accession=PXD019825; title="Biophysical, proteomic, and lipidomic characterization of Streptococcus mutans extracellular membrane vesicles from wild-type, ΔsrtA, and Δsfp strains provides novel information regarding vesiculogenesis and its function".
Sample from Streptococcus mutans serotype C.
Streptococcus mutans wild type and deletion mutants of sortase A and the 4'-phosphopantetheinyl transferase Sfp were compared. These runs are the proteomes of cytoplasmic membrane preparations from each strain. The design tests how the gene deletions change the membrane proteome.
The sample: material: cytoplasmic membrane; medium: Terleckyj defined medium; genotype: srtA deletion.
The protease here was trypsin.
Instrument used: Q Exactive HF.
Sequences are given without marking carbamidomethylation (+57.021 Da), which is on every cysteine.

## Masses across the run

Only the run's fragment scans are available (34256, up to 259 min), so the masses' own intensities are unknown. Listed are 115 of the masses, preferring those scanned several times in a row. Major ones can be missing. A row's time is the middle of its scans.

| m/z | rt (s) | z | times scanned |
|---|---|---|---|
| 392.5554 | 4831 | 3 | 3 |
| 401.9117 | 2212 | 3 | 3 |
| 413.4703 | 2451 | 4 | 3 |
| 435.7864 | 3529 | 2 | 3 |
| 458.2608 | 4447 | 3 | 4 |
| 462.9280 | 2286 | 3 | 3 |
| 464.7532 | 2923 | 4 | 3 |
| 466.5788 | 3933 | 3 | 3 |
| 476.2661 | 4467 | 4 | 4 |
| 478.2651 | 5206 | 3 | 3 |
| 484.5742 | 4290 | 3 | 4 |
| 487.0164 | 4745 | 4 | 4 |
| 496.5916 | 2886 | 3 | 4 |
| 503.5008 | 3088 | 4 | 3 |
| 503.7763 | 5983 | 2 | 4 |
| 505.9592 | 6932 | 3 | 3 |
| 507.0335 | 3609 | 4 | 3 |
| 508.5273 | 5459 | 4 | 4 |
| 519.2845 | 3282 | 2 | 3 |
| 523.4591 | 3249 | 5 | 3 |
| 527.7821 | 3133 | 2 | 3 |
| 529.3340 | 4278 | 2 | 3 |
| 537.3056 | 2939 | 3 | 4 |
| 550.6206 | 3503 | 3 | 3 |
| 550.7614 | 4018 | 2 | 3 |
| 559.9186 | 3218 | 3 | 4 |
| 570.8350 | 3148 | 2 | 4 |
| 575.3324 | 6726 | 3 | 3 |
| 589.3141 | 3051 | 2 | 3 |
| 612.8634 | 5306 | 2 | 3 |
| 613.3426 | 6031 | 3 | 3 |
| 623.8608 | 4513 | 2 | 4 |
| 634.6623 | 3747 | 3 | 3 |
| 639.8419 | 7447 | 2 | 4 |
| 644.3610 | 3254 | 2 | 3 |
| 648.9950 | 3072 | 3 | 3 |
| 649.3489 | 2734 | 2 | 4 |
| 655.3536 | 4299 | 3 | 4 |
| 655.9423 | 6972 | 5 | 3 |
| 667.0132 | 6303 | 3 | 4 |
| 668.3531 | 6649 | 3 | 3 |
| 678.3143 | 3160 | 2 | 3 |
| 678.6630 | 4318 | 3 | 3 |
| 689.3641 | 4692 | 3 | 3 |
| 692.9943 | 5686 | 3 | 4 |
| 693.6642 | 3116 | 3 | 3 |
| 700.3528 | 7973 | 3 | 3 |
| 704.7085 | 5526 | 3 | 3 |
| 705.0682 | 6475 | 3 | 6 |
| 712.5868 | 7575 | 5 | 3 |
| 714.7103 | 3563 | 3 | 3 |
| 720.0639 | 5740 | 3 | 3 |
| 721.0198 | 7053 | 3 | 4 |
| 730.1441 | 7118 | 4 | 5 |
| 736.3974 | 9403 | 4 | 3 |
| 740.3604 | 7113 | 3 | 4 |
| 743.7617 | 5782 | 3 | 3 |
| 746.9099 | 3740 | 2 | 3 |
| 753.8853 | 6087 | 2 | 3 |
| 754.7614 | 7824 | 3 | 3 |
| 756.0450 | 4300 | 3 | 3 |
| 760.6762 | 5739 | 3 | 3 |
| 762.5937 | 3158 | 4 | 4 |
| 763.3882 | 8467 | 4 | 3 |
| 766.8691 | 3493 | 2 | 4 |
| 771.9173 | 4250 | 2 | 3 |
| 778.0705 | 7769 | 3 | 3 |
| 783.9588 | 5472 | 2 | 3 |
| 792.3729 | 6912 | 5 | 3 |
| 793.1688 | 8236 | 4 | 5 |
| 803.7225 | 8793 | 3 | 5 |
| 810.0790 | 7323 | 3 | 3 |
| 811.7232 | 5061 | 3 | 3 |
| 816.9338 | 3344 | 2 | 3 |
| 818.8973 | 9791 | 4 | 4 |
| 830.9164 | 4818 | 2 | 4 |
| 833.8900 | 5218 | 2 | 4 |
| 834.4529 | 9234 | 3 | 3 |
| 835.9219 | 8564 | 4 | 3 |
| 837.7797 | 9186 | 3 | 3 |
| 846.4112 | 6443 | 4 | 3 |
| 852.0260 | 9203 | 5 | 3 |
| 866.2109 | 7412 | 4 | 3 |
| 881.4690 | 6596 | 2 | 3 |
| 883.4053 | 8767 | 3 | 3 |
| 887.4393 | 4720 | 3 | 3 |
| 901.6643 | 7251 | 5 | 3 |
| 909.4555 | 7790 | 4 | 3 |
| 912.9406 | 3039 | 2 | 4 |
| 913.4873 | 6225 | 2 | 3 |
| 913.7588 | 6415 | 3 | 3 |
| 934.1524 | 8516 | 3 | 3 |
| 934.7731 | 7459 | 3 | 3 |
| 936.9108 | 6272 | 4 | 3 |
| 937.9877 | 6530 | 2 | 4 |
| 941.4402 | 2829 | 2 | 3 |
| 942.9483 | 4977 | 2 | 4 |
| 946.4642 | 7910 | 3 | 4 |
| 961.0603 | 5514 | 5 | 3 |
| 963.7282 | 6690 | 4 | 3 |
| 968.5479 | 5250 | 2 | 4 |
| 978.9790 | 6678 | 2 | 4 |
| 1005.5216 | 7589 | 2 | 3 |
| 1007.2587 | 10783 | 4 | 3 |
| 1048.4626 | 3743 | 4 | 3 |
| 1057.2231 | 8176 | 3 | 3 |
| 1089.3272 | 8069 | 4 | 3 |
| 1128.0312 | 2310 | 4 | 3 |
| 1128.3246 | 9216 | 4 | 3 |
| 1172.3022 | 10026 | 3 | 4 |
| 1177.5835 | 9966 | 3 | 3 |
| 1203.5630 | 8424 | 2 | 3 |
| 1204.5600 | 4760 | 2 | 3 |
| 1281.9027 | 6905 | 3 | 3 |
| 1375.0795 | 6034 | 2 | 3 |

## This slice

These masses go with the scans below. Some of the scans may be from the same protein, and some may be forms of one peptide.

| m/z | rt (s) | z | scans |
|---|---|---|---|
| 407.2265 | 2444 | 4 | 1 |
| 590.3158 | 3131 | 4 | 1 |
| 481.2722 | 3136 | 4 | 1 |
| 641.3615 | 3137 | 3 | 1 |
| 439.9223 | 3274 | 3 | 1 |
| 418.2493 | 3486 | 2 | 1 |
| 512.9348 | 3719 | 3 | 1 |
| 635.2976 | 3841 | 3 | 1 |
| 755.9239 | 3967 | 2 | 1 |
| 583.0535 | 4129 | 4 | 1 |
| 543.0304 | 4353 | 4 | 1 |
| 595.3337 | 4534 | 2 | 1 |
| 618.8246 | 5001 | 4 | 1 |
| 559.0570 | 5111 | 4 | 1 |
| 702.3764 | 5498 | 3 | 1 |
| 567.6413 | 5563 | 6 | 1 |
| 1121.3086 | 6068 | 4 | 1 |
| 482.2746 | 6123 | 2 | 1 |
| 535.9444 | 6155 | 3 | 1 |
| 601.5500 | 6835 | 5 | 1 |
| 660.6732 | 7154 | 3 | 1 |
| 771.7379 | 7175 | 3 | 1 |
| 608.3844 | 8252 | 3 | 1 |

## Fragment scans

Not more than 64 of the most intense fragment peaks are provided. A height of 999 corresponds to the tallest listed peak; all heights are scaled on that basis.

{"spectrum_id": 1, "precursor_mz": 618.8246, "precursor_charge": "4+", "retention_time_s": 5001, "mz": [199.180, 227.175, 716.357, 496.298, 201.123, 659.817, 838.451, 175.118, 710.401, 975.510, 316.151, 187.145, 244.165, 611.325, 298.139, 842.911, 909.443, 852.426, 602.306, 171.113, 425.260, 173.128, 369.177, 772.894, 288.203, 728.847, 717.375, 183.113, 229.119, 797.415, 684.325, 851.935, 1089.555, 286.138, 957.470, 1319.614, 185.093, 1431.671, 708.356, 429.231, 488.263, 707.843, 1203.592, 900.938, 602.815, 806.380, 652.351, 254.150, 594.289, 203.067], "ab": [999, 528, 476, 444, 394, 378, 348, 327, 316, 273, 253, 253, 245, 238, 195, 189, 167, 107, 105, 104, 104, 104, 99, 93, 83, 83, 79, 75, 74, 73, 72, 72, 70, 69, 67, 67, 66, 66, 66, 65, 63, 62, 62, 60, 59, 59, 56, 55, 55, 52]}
Top hit: LILSDIDGTILDNNHQVDAHLR (0.99)
Annotated peaks:
m/z 173.128: internal LS-CO
m/z 175.118: y1
m/z 183.113: internal LS-H2O
m/z 199.180: a2
m/z 201.123: internal LS
m/z 203.067: internal SD
m/z 227.175: b2
m/z 229.119: internal DI
m/z 286.138: internal IDG
m/z 288.203: y2
m/z 298.139: internal LSD-H2O
m/z 316.151: internal LSD
m/z 425.260: y3
m/z 429.231: internal ILSD
m/z 488.263: y8^2
m/z 496.298: y4
m/z 594.289: y5-NH3
m/z 602.306: y10^2
m/z 611.325: y5
m/z 659.817: y11^2
m/z 707.843: y12-NH3^2
m/z 710.401: y6
m/z 716.357: y12^2
m/z 772.894: y13^2
m/z 838.451: y7
m/z 851.935: y15^2
m/z 900.938: y16-NH3^2
m/z 909.443: y16^2
m/z 957.470: y17-NH3^2
m/z 975.510: y8
m/z 1089.555: y9
m/z 1203.592: y10

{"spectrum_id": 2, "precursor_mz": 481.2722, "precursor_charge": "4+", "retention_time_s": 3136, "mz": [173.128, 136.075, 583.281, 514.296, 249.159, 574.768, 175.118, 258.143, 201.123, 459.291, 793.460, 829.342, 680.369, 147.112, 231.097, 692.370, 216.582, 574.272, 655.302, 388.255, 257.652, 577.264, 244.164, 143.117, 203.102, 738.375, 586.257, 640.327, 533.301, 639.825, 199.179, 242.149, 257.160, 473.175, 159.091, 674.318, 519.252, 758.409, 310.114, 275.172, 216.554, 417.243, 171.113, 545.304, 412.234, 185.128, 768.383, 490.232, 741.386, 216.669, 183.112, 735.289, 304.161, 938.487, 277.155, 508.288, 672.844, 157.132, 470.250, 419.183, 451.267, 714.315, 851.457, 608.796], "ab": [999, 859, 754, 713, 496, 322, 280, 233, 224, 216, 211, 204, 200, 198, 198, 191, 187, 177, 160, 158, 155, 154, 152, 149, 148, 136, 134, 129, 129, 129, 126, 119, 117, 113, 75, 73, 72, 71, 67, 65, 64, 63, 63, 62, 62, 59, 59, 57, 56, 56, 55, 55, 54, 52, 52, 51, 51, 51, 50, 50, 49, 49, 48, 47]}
Top hit: SLTEIKEHLINGQALQK (0.90)
Annotated peaks:
m/z 147.112: y1
m/z 173.128: a2
m/z 183.112: b2-H2O
m/z 201.123: b2
m/z 257.160: y2-H2O
m/z 258.143: y2-NH3
m/z 275.172: y2
m/z 388.255: y3
m/z 459.291: y4
m/z 508.288: internal IKEH
m/z 741.386: y7-NH3
m/z 758.409: y7
m/z 938.487: b8

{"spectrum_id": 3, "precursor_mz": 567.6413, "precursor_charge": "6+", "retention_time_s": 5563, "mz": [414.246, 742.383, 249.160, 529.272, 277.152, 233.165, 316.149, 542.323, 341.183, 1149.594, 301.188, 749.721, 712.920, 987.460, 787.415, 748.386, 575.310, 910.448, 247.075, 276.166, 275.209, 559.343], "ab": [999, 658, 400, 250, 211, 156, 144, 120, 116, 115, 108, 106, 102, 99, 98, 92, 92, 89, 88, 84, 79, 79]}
Top hit: LILSDIDGTILDNNHQVDAHLRDTITELKK (0.60)
Annotated peaks:
m/z 275.209: y2
m/z 542.323: b5
m/z 712.920: y12^2
m/z 749.721: y19^3
m/z 787.415: y20^3
m/z 1149.594: b21^2

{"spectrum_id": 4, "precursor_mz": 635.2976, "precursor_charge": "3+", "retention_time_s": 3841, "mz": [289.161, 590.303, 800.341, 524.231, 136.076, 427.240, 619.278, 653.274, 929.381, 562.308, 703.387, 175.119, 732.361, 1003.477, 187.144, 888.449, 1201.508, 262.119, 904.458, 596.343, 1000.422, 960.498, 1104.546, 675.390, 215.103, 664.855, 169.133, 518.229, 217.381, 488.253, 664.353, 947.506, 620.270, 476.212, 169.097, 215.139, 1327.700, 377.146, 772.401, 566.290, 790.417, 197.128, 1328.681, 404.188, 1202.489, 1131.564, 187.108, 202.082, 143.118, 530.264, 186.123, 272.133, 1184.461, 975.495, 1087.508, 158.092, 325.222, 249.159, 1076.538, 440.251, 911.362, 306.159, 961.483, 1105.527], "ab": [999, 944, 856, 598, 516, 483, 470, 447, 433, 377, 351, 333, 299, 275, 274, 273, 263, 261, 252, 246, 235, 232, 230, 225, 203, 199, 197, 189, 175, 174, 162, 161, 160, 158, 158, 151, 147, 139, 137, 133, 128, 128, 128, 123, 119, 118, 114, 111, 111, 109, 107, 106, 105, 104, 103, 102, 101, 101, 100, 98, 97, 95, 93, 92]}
Top hit: RAAQYISNAEFESMMR (0.99)
Annotated peaks:
m/z 136.076: imm(Y)
m/z 158.092: y1-NH3
m/z 175.119: y1
m/z 202.082: internal SN
m/z 306.159: y2
m/z 427.240: b4
m/z 488.253: b9^2
m/z 524.231: y4
m/z 562.308: a5
m/z 590.303: b5
m/z 653.274: y5
m/z 675.390: a6
m/z 703.387: b6
m/z 772.401: b7-H2O
m/z 790.417: b7
m/z 800.341: y6
m/z 904.458: b8
m/z 929.381: y7
m/z 947.506: a9
m/z 975.495: b9
m/z 1000.422: y8
m/z 1087.508: b10-NH3
m/z 1104.546: b10
m/z 1184.461: y10-NH3

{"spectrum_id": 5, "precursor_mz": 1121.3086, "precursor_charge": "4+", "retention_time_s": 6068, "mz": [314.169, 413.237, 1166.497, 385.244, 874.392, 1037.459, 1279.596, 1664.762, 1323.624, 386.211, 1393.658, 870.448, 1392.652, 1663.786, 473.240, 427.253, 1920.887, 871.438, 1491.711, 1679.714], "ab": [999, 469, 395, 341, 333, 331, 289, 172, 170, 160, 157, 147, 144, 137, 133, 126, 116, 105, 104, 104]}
Top hit: not identified

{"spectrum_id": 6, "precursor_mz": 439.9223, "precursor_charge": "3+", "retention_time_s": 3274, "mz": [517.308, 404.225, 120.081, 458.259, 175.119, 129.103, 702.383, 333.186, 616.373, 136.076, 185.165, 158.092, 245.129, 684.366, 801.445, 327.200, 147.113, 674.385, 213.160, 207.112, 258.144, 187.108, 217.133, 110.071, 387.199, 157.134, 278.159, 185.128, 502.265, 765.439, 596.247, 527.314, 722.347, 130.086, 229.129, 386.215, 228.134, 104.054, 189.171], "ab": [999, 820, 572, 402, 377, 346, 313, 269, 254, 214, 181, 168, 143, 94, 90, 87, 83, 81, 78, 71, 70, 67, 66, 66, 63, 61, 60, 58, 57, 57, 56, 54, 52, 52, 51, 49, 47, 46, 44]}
Top hit: KESIPFVLASAR (0.99)
Annotated peaks:
m/z 120.081: imm(F)
m/z 157.134: internal LA-CO
m/z 158.092: y1-NH3
m/z 175.119: y1
m/z 185.128: internal LA
m/z 185.165: internal VL-CO
m/z 213.160: internal VL
m/z 217.133: internal PF-CO
m/z 229.129: y2-NH3
m/z 245.129: internal PF
m/z 258.144: b2
m/z 278.159: b5^2
m/z 333.186: y3
m/z 386.215: y4-H2O
m/z 387.199: y4-NH3
m/z 404.225: y4
m/z 458.259: b4
m/z 517.308: y5
m/z 616.373: y6
m/z 674.385: a6
m/z 684.366: b6-H2O
m/z 702.383: b6
m/z 801.445: b7

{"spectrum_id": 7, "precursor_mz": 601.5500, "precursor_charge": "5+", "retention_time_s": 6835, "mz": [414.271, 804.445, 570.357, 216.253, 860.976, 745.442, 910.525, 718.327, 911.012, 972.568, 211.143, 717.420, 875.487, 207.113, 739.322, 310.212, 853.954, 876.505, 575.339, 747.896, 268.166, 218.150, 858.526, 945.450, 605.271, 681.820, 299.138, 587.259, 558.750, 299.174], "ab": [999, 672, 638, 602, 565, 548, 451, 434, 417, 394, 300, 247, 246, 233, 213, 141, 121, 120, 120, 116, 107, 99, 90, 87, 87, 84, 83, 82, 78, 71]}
Top hit: VDKHSTGGVGDKVTLILVPLVASFGVPVAK (0.90)
Annotated peaks:
m/z 211.143: internal PL
m/z 218.150: y2
m/z 268.166: internal PVA
m/z 310.212: internal LVP
m/z 414.271: y4
m/z 570.357: y6
m/z 717.420: y7
m/z 747.896: b15^2
m/z 804.445: b16^2
m/z 860.976: b17^2
m/z 875.487: y9
m/z 910.525: b18^2

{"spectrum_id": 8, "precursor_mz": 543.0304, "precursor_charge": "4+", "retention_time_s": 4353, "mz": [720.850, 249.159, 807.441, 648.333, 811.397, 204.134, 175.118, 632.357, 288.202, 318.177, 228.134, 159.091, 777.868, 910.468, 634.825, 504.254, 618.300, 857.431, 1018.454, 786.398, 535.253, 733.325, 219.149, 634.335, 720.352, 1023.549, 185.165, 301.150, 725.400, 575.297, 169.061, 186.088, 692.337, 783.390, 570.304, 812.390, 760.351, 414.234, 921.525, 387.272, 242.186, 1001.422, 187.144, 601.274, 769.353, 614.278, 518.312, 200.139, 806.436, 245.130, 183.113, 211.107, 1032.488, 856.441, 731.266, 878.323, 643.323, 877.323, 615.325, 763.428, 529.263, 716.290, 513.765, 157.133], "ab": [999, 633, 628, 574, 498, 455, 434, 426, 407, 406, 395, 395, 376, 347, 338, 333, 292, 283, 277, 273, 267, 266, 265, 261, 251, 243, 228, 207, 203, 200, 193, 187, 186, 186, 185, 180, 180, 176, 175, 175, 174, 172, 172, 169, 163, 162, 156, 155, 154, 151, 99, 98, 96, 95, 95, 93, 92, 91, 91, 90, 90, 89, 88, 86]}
Top hit: AGYKDLYVLKN[Deamidated]GLDNWNGK (0.90)
Annotated peaks:
m/z 159.091: imm(W)
m/z 204.134: y2
m/z 301.150: y3-NH3
m/z 318.177: y3
m/z 414.234: internal LKN[Deamidated]G
m/z 504.254: y4
m/z 535.253: b5
m/z 601.274: y5-NH3
m/z 618.300: y5
m/z 648.333: b6
m/z 733.325: y6
m/z 811.397: b7
m/z 910.468: b8
m/z 1001.422: y9-NH3
m/z 1018.454: y9
m/z 1023.549: b9

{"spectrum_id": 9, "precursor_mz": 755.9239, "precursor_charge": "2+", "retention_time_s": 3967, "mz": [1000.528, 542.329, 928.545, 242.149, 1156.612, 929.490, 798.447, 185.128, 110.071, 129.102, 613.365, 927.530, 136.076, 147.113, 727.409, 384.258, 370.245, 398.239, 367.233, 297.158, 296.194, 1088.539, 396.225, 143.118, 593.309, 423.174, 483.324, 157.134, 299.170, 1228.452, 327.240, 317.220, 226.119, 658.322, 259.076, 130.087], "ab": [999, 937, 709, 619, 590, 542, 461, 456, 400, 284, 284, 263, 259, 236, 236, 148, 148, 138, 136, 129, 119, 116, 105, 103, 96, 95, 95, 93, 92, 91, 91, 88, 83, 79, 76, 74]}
Top hit: LAGLGVAMANAPQAVK (0.99)
Annotated peaks:
m/z 129.102: y1-H2O
m/z 130.087: y1-NH3
m/z 147.113: y1
m/z 157.134: a2
m/z 185.128: b2
m/z 226.119: internal PQ
m/z 242.149: b3
m/z 297.158: internal APQ
m/z 299.170: internal QAV
m/z 317.220: y3
m/z 396.225: internal PQAV
m/z 542.329: y5
m/z 613.365: y6
m/z 727.409: y7
m/z 798.447: y8
m/z 929.490: y9
m/z 1000.528: y10
m/z 1156.612: y12

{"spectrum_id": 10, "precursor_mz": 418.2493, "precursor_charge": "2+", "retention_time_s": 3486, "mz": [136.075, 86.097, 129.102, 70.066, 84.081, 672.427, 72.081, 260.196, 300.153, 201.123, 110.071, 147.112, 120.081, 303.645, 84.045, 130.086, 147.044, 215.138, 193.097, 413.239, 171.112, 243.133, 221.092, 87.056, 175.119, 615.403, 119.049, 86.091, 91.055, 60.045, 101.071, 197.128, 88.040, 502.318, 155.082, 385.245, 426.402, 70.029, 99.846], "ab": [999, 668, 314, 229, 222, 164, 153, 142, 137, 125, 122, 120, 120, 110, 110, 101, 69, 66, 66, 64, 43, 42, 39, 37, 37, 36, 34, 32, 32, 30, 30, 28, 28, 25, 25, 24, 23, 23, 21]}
Top hit: YGLEILK (0.99)
Annotated peaks:
m/z 84.045: imm(E-H2O)
m/z 84.081: imm(K-NH3)
m/z 86.097: imm(L/I)
m/z 129.102: y1-H2O
m/z 130.086: y1-NH3
m/z 136.075: imm(Y)
m/z 147.112: y1
m/z 171.112: internal GL
m/z 193.097: a2
m/z 215.138: internal LE-CO
m/z 221.092: b2
m/z 243.133: internal LE
m/z 260.196: y2
m/z 300.153: internal GLE
m/z 413.239: internal GLEI
m/z 502.318: y4
m/z 615.403: y5
m/z 672.427: y6

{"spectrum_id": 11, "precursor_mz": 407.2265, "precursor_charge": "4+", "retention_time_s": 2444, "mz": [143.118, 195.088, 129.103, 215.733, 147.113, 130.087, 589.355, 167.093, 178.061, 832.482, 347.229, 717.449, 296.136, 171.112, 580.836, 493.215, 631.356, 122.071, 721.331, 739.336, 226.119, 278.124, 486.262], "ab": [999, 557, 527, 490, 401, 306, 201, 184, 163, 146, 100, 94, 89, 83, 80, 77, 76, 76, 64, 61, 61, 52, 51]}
Top hit: GLGHTGGTLDKLESIK (0.99)
Annotated peaks:
m/z 129.103: y1-H2O
m/z 130.087: y1-NH3
m/z 143.118: a2
m/z 147.113: y1
m/z 167.093: internal GH-CO
m/z 171.112: b2
m/z 195.088: internal GH
m/z 278.124: internal GHT-H2O
m/z 296.136: internal GHT
m/z 347.229: y3
m/z 580.836: y11^2
m/z 589.355: y5
m/z 631.356: y12^2
m/z 717.449: y6
m/z 832.482: y7

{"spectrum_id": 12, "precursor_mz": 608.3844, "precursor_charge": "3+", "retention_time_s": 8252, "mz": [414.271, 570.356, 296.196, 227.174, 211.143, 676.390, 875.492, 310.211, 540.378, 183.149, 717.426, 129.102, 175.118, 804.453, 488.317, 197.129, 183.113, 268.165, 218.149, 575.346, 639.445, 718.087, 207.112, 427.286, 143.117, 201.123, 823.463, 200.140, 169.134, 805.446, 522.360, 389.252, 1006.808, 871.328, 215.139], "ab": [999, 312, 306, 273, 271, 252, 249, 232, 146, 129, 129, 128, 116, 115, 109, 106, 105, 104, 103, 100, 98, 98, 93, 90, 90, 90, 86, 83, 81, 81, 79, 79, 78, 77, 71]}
Relative to scan 7, this peptide measures about 1180.58 Da lighter. Recurring here: that scan's y2, y4, y6, y7 and y9.
Top hit: VTLILVPLVASFGVPVAK (0.99)
Annotated peaks:
m/z 129.102: y1-H2O
m/z 169.134: internal VP-CO
m/z 183.113: b2-H2O
m/z 183.149: internal PL-CO
m/z 197.129: internal VP
m/z 200.140: y2-H2O
m/z 201.123: b2
m/z 211.143: internal PL
m/z 215.139: internal TL
m/z 218.149: y2
m/z 227.174: internal LI
m/z 268.165: internal PVA
m/z 296.196: b3-H2O
m/z 310.211: internal LVP
m/z 414.271: y4
m/z 427.286: b4
m/z 522.360: b5-H2O
m/z 540.378: b5
m/z 570.356: y6
m/z 639.445: b6
m/z 717.426: y7
m/z 804.453: y8
m/z 875.492: y9

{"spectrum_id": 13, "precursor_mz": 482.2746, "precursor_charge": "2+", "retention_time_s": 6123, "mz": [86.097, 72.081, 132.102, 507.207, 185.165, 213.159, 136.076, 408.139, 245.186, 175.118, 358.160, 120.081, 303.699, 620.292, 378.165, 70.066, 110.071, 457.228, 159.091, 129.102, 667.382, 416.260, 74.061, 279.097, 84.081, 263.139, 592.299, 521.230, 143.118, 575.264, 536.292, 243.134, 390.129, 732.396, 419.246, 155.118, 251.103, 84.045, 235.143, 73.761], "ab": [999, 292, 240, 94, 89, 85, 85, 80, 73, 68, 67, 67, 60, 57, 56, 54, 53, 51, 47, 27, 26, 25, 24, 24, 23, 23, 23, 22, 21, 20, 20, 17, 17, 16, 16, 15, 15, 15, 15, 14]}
Top hit: VIEDYVLI (0.99)
Annotated peaks:
m/z 72.081: imm(V)
m/z 84.045: imm(E-H2O)
m/z 86.097: imm(L/I)
m/z 132.102: y1
m/z 136.076: imm(Y)
m/z 185.165: a2
m/z 213.159: b2
m/z 235.143: internal YV-CO
m/z 243.134: internal IE
m/z 245.186: y2
m/z 251.103: internal DY-CO
m/z 263.139: internal YV
m/z 279.097: internal DY
m/z 358.160: internal IED
m/z 378.165: internal DYV
m/z 390.129: internal EDY-H2O
m/z 408.139: internal EDY
m/z 457.228: b4
m/z 507.207: internal EDYV
m/z 592.299: a5
m/z 620.292: b5

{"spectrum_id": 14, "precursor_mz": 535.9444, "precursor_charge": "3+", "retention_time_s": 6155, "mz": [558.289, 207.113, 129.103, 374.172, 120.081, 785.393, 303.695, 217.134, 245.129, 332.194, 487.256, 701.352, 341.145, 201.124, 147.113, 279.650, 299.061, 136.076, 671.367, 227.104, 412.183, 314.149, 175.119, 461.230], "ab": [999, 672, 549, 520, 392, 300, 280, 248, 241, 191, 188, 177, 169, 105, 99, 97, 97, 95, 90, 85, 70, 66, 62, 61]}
Top hit: SFPFEIVDIPENAK (0.90)
Annotated peaks:
m/z 120.081: imm(F)
m/z 129.103: y1-H2O
m/z 147.113: y1
m/z 201.124: y2-NH3
m/z 207.113: a2
m/z 217.134: internal FP-CO
m/z 227.104: internal PE
m/z 245.129: internal FP
m/z 279.650: y5^2
m/z 314.149: b3-H2O
m/z 332.194: y3
m/z 341.145: internal PEN
m/z 374.172: internal PFE
m/z 412.183: internal PENA
m/z 461.230: y4
m/z 487.256: internal PFEI
m/z 558.289: y5
m/z 671.367: y6
m/z 701.352: internal PFEIVD

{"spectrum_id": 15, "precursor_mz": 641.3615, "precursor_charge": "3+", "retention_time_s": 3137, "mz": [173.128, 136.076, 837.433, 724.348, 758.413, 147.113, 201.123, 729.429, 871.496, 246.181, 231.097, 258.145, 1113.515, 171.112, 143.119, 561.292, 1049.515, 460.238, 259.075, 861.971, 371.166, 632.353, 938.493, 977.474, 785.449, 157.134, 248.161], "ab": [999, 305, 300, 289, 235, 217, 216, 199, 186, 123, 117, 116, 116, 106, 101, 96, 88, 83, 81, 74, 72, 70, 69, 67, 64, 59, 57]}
The same neutral mass as scan 2, in a different charge state and at about the same time. The peaks in common include that scan's b2, b8, y1 and y7.
Top hit: SLTEIKEHLINGQALQK (0.90)
Annotated peaks:
m/z 147.113: y1
m/z 173.128: a2
m/z 201.123: b2
m/z 231.097: internal TE
m/z 258.145: y2-NH3
m/z 371.166: internal NGQA
m/z 758.413: y7
m/z 871.496: y8
m/z 938.493: b8

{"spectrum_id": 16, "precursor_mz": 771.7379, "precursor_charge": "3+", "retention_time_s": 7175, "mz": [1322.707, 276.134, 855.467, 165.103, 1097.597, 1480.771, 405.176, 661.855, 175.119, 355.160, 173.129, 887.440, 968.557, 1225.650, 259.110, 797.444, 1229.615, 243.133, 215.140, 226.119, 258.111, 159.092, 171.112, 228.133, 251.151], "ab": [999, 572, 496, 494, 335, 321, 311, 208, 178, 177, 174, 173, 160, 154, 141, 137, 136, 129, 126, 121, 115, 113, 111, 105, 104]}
Top hit: FQELMALGTPQEIYEFLKR (0.99)
Annotated peaks:
m/z 171.112: internal LG
m/z 175.119: y1
m/z 215.140: internal EL-CO
m/z 226.119: internal PQ
m/z 243.133: internal EL
m/z 259.110: b2-NH3
m/z 276.134: b2
m/z 355.160: internal PQE
m/z 405.176: b3
m/z 661.855: y10^2
m/z 797.444: y13^2
m/z 855.467: y6
m/z 968.557: y7
m/z 1097.597: y8
m/z 1225.650: y9
m/z 1322.707: y10
m/z 1480.771: y12

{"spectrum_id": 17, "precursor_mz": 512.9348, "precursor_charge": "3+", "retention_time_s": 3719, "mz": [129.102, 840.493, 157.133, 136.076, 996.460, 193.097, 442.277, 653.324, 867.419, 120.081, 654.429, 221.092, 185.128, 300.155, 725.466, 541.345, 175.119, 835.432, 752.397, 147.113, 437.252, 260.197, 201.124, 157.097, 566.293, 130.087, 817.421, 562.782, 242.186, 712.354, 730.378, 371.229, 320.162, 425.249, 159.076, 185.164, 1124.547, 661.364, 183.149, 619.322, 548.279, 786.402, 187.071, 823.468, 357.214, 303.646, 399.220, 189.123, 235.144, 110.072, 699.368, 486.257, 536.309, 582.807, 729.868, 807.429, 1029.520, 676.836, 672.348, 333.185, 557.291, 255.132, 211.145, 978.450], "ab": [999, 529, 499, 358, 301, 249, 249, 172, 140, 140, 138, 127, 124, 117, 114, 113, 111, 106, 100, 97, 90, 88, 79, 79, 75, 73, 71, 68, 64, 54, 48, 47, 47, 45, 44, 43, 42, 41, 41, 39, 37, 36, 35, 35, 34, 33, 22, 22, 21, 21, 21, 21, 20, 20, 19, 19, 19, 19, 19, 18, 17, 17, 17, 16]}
Top hit: IADLKEDVSEYVR (0.99)
Annotated peaks:
m/z 136.076: imm(Y)
m/z 157.133: a2
m/z 175.119: y1
m/z 185.128: b2
m/z 300.155: b3
m/z 357.214: internal DLK
m/z 371.229: internal LKE
m/z 437.252: y3
m/z 486.257: b9^2
m/z 548.279: y4-H2O
m/z 562.782: y9^2
m/z 566.293: y4
m/z 619.322: y10^2
m/z 653.324: y5
m/z 676.836: y11^2
m/z 712.354: y12^2
m/z 752.397: y6
m/z 867.419: y7
m/z 978.450: y8-H2O
m/z 996.460: y8
m/z 1124.547: y9

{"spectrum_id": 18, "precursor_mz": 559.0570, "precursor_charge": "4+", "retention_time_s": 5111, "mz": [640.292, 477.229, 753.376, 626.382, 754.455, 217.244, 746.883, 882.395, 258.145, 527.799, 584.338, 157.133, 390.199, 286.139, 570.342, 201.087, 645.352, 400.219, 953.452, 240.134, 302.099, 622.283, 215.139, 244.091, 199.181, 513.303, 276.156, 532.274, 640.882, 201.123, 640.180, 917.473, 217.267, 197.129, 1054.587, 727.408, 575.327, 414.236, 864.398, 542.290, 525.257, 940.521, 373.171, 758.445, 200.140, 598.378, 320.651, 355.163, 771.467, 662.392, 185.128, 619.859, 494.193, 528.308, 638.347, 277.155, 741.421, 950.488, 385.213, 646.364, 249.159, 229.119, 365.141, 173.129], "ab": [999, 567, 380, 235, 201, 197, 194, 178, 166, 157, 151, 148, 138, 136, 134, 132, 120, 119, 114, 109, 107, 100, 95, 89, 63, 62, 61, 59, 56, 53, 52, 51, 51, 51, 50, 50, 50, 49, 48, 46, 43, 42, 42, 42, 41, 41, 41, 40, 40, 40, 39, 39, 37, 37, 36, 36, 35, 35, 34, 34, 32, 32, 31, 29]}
Top hit: KVGDLIQKGDLLAEIYSNEK (0.99)
Annotated peaks:
m/z 157.133: internal LA-CO
m/z 185.128: internal LA
m/z 201.087: internal AE
m/z 201.123: internal DL-CO
m/z 229.119: internal DL
m/z 244.091: internal NE
m/z 249.159: internal IY-CO
m/z 258.145: y2-H2O
m/z 276.156: y2
m/z 277.155: internal IY
m/z 286.139: internal GDL
m/z 320.651: y5^2
m/z 373.171: y3-NH3
m/z 390.199: y3
m/z 400.219: b4
m/z 414.236: internal KGDL
m/z 477.229: y4
m/z 513.303: b5
m/z 525.257: y9-NH3^2
m/z 527.799: b10^2
m/z 575.327: b11-H2O^2
m/z 584.338: b11^2
m/z 622.283: y5-H2O
m/z 626.382: b6
m/z 640.292: y5
m/z 640.882: b12^2
m/z 753.376: y6
m/z 754.455: b7
m/z 864.398: y7-H2O
m/z 953.452: y8
m/z 1054.587: b10

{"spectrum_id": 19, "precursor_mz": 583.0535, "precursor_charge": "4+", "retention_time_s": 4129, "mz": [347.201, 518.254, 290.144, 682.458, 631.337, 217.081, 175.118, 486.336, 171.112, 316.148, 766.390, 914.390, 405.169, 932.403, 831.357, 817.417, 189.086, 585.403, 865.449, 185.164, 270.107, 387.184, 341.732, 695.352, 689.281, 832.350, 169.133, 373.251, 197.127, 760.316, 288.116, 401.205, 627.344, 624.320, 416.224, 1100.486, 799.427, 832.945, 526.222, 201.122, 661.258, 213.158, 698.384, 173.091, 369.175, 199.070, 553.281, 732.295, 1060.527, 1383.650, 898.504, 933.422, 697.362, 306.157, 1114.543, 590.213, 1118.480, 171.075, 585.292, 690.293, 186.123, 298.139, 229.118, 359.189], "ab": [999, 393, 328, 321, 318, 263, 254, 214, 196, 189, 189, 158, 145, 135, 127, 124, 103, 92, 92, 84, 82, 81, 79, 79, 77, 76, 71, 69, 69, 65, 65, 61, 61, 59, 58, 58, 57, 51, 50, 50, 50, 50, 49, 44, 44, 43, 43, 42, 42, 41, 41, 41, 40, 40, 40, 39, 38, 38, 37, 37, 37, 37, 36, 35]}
Top hit: FQELM[Oxidation]ALGTPQEIYEFLKR (0.40)
Annotated peaks:
m/z 175.118: y1
m/z 405.169: b3
m/z 518.254: b4
m/z 832.945: y14^2

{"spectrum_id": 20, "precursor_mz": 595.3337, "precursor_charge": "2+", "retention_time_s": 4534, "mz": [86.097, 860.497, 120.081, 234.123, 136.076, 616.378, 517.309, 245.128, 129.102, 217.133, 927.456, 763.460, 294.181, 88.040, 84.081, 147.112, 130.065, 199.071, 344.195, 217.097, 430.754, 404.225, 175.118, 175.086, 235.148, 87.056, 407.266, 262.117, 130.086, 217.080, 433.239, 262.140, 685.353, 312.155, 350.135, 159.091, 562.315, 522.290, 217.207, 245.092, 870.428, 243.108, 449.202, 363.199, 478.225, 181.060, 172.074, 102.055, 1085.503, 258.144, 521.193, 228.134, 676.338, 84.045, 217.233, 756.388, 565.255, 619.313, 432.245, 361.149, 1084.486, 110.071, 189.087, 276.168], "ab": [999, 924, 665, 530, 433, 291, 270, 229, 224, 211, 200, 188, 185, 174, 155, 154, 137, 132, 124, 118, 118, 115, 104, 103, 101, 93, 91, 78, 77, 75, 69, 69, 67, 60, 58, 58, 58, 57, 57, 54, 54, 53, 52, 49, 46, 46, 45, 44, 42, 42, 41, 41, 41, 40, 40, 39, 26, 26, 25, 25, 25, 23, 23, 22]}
Compared with scan 6, the neutral mass is about 128.09 Da lighter. The peaks in common include scan 6's y1, y4, y5 and y6.
Top hit: ESIPFVLASAR (0.99)
Annotated peaks:
m/z 84.045: imm(E-H2O)
m/z 86.097: imm(L/I)
m/z 102.055: a1
m/z 120.081: imm(F)
m/z 175.118: y1
m/z 189.087: a2
m/z 199.071: b2-H2O
m/z 217.080: b2
m/z 217.133: internal PF-CO
m/z 245.128: internal PF
m/z 312.155: b3-H2O
m/z 344.195: internal PFV
m/z 404.225: y4
m/z 430.754: y8^2
m/z 517.309: y5
m/z 522.290: y10-NH3^2
m/z 616.378: y6
m/z 860.497: y8
Looks chimeric with: NFGNAYDIFK, charge 2, m/z 594.79; its peaks: y1 147.112, b2 262.117, y2 294.181, y3 407.266, y5 685.353, y6 756.388, y7 870.428, y8 927.456

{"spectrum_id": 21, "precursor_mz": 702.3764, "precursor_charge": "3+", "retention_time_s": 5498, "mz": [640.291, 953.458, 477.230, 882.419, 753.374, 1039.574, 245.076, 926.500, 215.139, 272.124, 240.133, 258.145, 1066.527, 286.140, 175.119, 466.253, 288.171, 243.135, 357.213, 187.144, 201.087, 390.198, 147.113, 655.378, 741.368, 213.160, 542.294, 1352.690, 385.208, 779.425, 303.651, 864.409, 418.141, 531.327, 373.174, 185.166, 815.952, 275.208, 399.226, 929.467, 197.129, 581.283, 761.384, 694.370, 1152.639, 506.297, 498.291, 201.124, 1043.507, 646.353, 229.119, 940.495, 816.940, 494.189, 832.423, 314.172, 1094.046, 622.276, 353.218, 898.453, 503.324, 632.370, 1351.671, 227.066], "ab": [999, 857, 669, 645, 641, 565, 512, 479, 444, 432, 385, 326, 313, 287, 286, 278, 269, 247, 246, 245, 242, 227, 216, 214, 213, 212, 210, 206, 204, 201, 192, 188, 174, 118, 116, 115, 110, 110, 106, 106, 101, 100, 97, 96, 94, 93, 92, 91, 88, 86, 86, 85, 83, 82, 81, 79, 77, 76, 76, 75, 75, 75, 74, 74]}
Against scan 18, the neutral mass is about 128.09 Da lighter. The peaks in common include that scan's y3, y4, y5, y6 and y8. Moved by the same mass: scan 18's b4 to 272.124 (b3 here), b5 to 385.208 (b4 here), b6 to 498.291 (b5 here), b10 to 926.500 (b9 here).
Top hit: VGDLIQKGDLLAEIYSNEK (0.99)
Annotated peaks:
m/z 147.113: y1
m/z 201.087: internal AE
m/z 201.124: internal DL-CO
m/z 215.139: internal EI-CO
m/z 229.119: internal DL
m/z 243.135: internal EI
m/z 258.145: y2-H2O
m/z 272.124: b3
m/z 286.140: internal GDL
m/z 314.172: internal LAE
m/z 357.213: a4
m/z 373.174: y3-NH3
m/z 385.208: b4
m/z 390.198: y3
m/z 399.226: internal GDLI
m/z 477.230: y4
m/z 494.189: internal YSNE
m/z 498.291: b5
m/z 622.276: y5-H2O
m/z 640.291: y5
m/z 753.374: y6
m/z 864.409: y7-H2O
m/z 882.419: y7
m/z 926.500: b9
m/z 953.458: y8
m/z 1039.574: b10
m/z 1066.527: y9
m/z 1351.671: y12

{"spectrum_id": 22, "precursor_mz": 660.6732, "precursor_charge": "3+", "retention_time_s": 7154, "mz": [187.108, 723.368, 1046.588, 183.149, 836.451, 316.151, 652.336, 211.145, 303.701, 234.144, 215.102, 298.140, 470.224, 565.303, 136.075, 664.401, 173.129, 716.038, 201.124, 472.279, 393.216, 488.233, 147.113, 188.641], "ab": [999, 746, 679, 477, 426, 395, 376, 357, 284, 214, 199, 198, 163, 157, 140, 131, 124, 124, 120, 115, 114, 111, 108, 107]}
Top hit: DVTATVDTMPLIASSIMSK (0.99)
Annotated peaks:
m/z 147.113: y1
m/z 173.129: internal VT-CO
m/z 183.149: internal PL-CO
m/z 187.108: a2
m/z 201.124: internal VT
m/z 211.145: internal PL
m/z 215.102: b2
m/z 234.144: y2
m/z 298.140: b3-H2O
m/z 316.151: b3
m/z 470.224: b5-H2O
m/z 488.233: b5
m/z 565.303: y5
m/z 652.336: y6
m/z 723.368: y7
m/z 836.451: y8
m/z 1046.588: y10

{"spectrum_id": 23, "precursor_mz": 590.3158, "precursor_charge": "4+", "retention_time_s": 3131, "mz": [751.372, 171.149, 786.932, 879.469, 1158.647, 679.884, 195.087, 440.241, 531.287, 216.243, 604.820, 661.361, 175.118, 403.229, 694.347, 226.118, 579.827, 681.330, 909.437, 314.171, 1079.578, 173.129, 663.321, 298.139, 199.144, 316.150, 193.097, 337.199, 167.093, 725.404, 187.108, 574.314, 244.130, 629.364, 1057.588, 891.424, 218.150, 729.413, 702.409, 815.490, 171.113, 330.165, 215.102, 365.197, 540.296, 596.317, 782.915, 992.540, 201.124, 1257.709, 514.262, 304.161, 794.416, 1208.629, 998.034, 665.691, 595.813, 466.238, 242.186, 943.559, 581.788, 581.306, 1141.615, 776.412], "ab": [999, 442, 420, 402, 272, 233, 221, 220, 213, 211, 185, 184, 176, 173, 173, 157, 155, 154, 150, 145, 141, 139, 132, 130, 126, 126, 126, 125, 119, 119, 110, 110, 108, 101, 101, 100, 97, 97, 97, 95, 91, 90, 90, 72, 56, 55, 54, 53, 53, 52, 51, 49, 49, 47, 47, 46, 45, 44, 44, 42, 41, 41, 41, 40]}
Against scan 11, the neutral mass is about 732.36 Da heavier. Shared peaks include that scan's b2. Shifted by that mass: scan 11's y1 to 879.469 (y7 here), y3 to 1079.578 (y9 here).
Top hit: GLGHTGGTLDKLESIKGYQVER (0.99)
Annotated peaks:
m/z 167.093: internal GH-CO
m/z 171.113: b2
m/z 173.129: internal SI-CO
m/z 175.118: y1
m/z 195.087: internal GH
m/z 201.124: internal SI
m/z 242.186: internal KL
m/z 244.130: internal DK
m/z 304.161: y2
m/z 330.165: internal TLD
m/z 337.199: a4
m/z 365.197: b4
m/z 403.229: y3
m/z 440.241: y7^2
m/z 466.238: b5
m/z 514.262: y4-NH3
m/z 531.287: y4
m/z 540.296: y9^2
m/z 595.813: y10-H2O^2
m/z 596.317: y10-H2O^2 isotope
m/z 604.820: y10^2
m/z 661.361: y11^2
m/z 663.321: b8-H2O
m/z 681.330: b8
m/z 694.347: y5
m/z 725.404: y12^2
m/z 751.372: y6
m/z 776.412: b9-H2O
m/z 782.915: y13^2
m/z 794.416: b9
m/z 879.469: y7
m/z 891.424: b10-H2O
m/z 909.437: b10
m/z 992.540: y8
m/z 1079.578: y9
m/z 1208.629: y10
Looks chimeric with: VVDVTVTNQLKQEVAK, charge 3, m/z 591.00; its peaks: b2 199.144, y2 218.150, b3 314.171, y5 574.314, y6 702.409, y8 943.559, y10 1158.647, y11 1257.709

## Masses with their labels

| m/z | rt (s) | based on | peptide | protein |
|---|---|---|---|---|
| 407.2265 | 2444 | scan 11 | GLGHTGGTLDKLESIK | pdp |
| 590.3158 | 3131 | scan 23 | GLGHTGGTLDKLESIKGYQVER | pdp |
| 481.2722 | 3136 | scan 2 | SLTEIKEHLINGQALQK | pdp |
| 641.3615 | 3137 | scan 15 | SLTEIKEHLINGQALQK | pdp |
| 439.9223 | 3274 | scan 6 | KESIPFVLASAR | sppA |
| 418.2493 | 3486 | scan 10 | YGLEILK | recJ |
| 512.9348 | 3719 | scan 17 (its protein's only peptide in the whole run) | IADLKEDVSEYVR | ALKD2 (rests on one peptide) |
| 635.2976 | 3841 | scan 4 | RAAQYISNAEFESMMR | Rhodanese-like domain-containing protein (A0AAX1JZH3) |
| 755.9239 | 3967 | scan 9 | LAGLGVAMANAPQAVK | sppA |
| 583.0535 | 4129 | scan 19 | FQELM[Oxidation]ALGTPQEIYEFLKR (only a guess) | recJ, if the peptide is right |
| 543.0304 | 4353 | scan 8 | AGYKDLYVLKN[Deamidated]GLDNWNGK | Rhodanese-like domain-containing protein (A0AAX1JZH3) |
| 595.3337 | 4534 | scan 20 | ESIPFVLASAR | sppA |
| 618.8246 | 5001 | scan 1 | LILSDIDGTILDNNHQVDAHLR | sppA |
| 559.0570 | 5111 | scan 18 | KVGDLIQKGDLLAEIYSNEK | pdp |
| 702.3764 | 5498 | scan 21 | VGDLIQKGDLLAEIYSNEK | pdp |
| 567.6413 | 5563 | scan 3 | LILSDIDGTILDNNHQVDAHLRDTITELKK (uncertain) | sppA, if the peptide is right |
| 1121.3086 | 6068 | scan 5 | unknown | - |
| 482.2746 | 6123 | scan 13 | VIEDYVLI | sppA |
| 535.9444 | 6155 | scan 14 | SFPFEIVDIPENAK | YbhB/YbcL family Raf kinase inhibitor-like protein (A0AAX1K4E0) |
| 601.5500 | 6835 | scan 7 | VDKHSTGGVGDKVTLILVPLVASFGVPVAK | pdp |
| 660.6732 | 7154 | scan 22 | DVTATVDTMPLIASSIMSK | pdp |
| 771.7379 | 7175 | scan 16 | FQELMALGTPQEIYEFLKR | recJ |
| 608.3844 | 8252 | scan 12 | VTLILVPLVASFGVPVAK | pdp |

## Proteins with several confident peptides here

- Scans 1, 6, 9, 13 and 20: 5 peptides of Fructose-phosphate phosphohydrolase SppA (sppA, A0AAX1K0Q6). These scans cover residues 7-28, 36-47, 234-249 and 267-274 of its 274 residues. Scan 3 may belong here too.
- Scans 2, 7, 11, 12, 15, 18, 21, 22 and 23: 8 peptides of Pyrimidine-nucleoside phosphorylase (pdp, Q8DU33). These scans cover residues 79-108, 113-134, 169-187, 288-304 and 376-395 of its 425 residues.
- Scans 4 and 8: 2 peptides of Rhodanese-like domain-containing protein (IGS65_005215, A0AAX1JZH3). These scans cover residues 28-43 and 106-124 of its 129 residues.
- Scans 10 and 16: 2 peptides of Single-stranded-DNA-specific exonuclease RecJ (recJ, A0AAX1K3K9). These scans cover residues 245-251 and 714-732 of its 734 residues. Scan 19 may belong here too.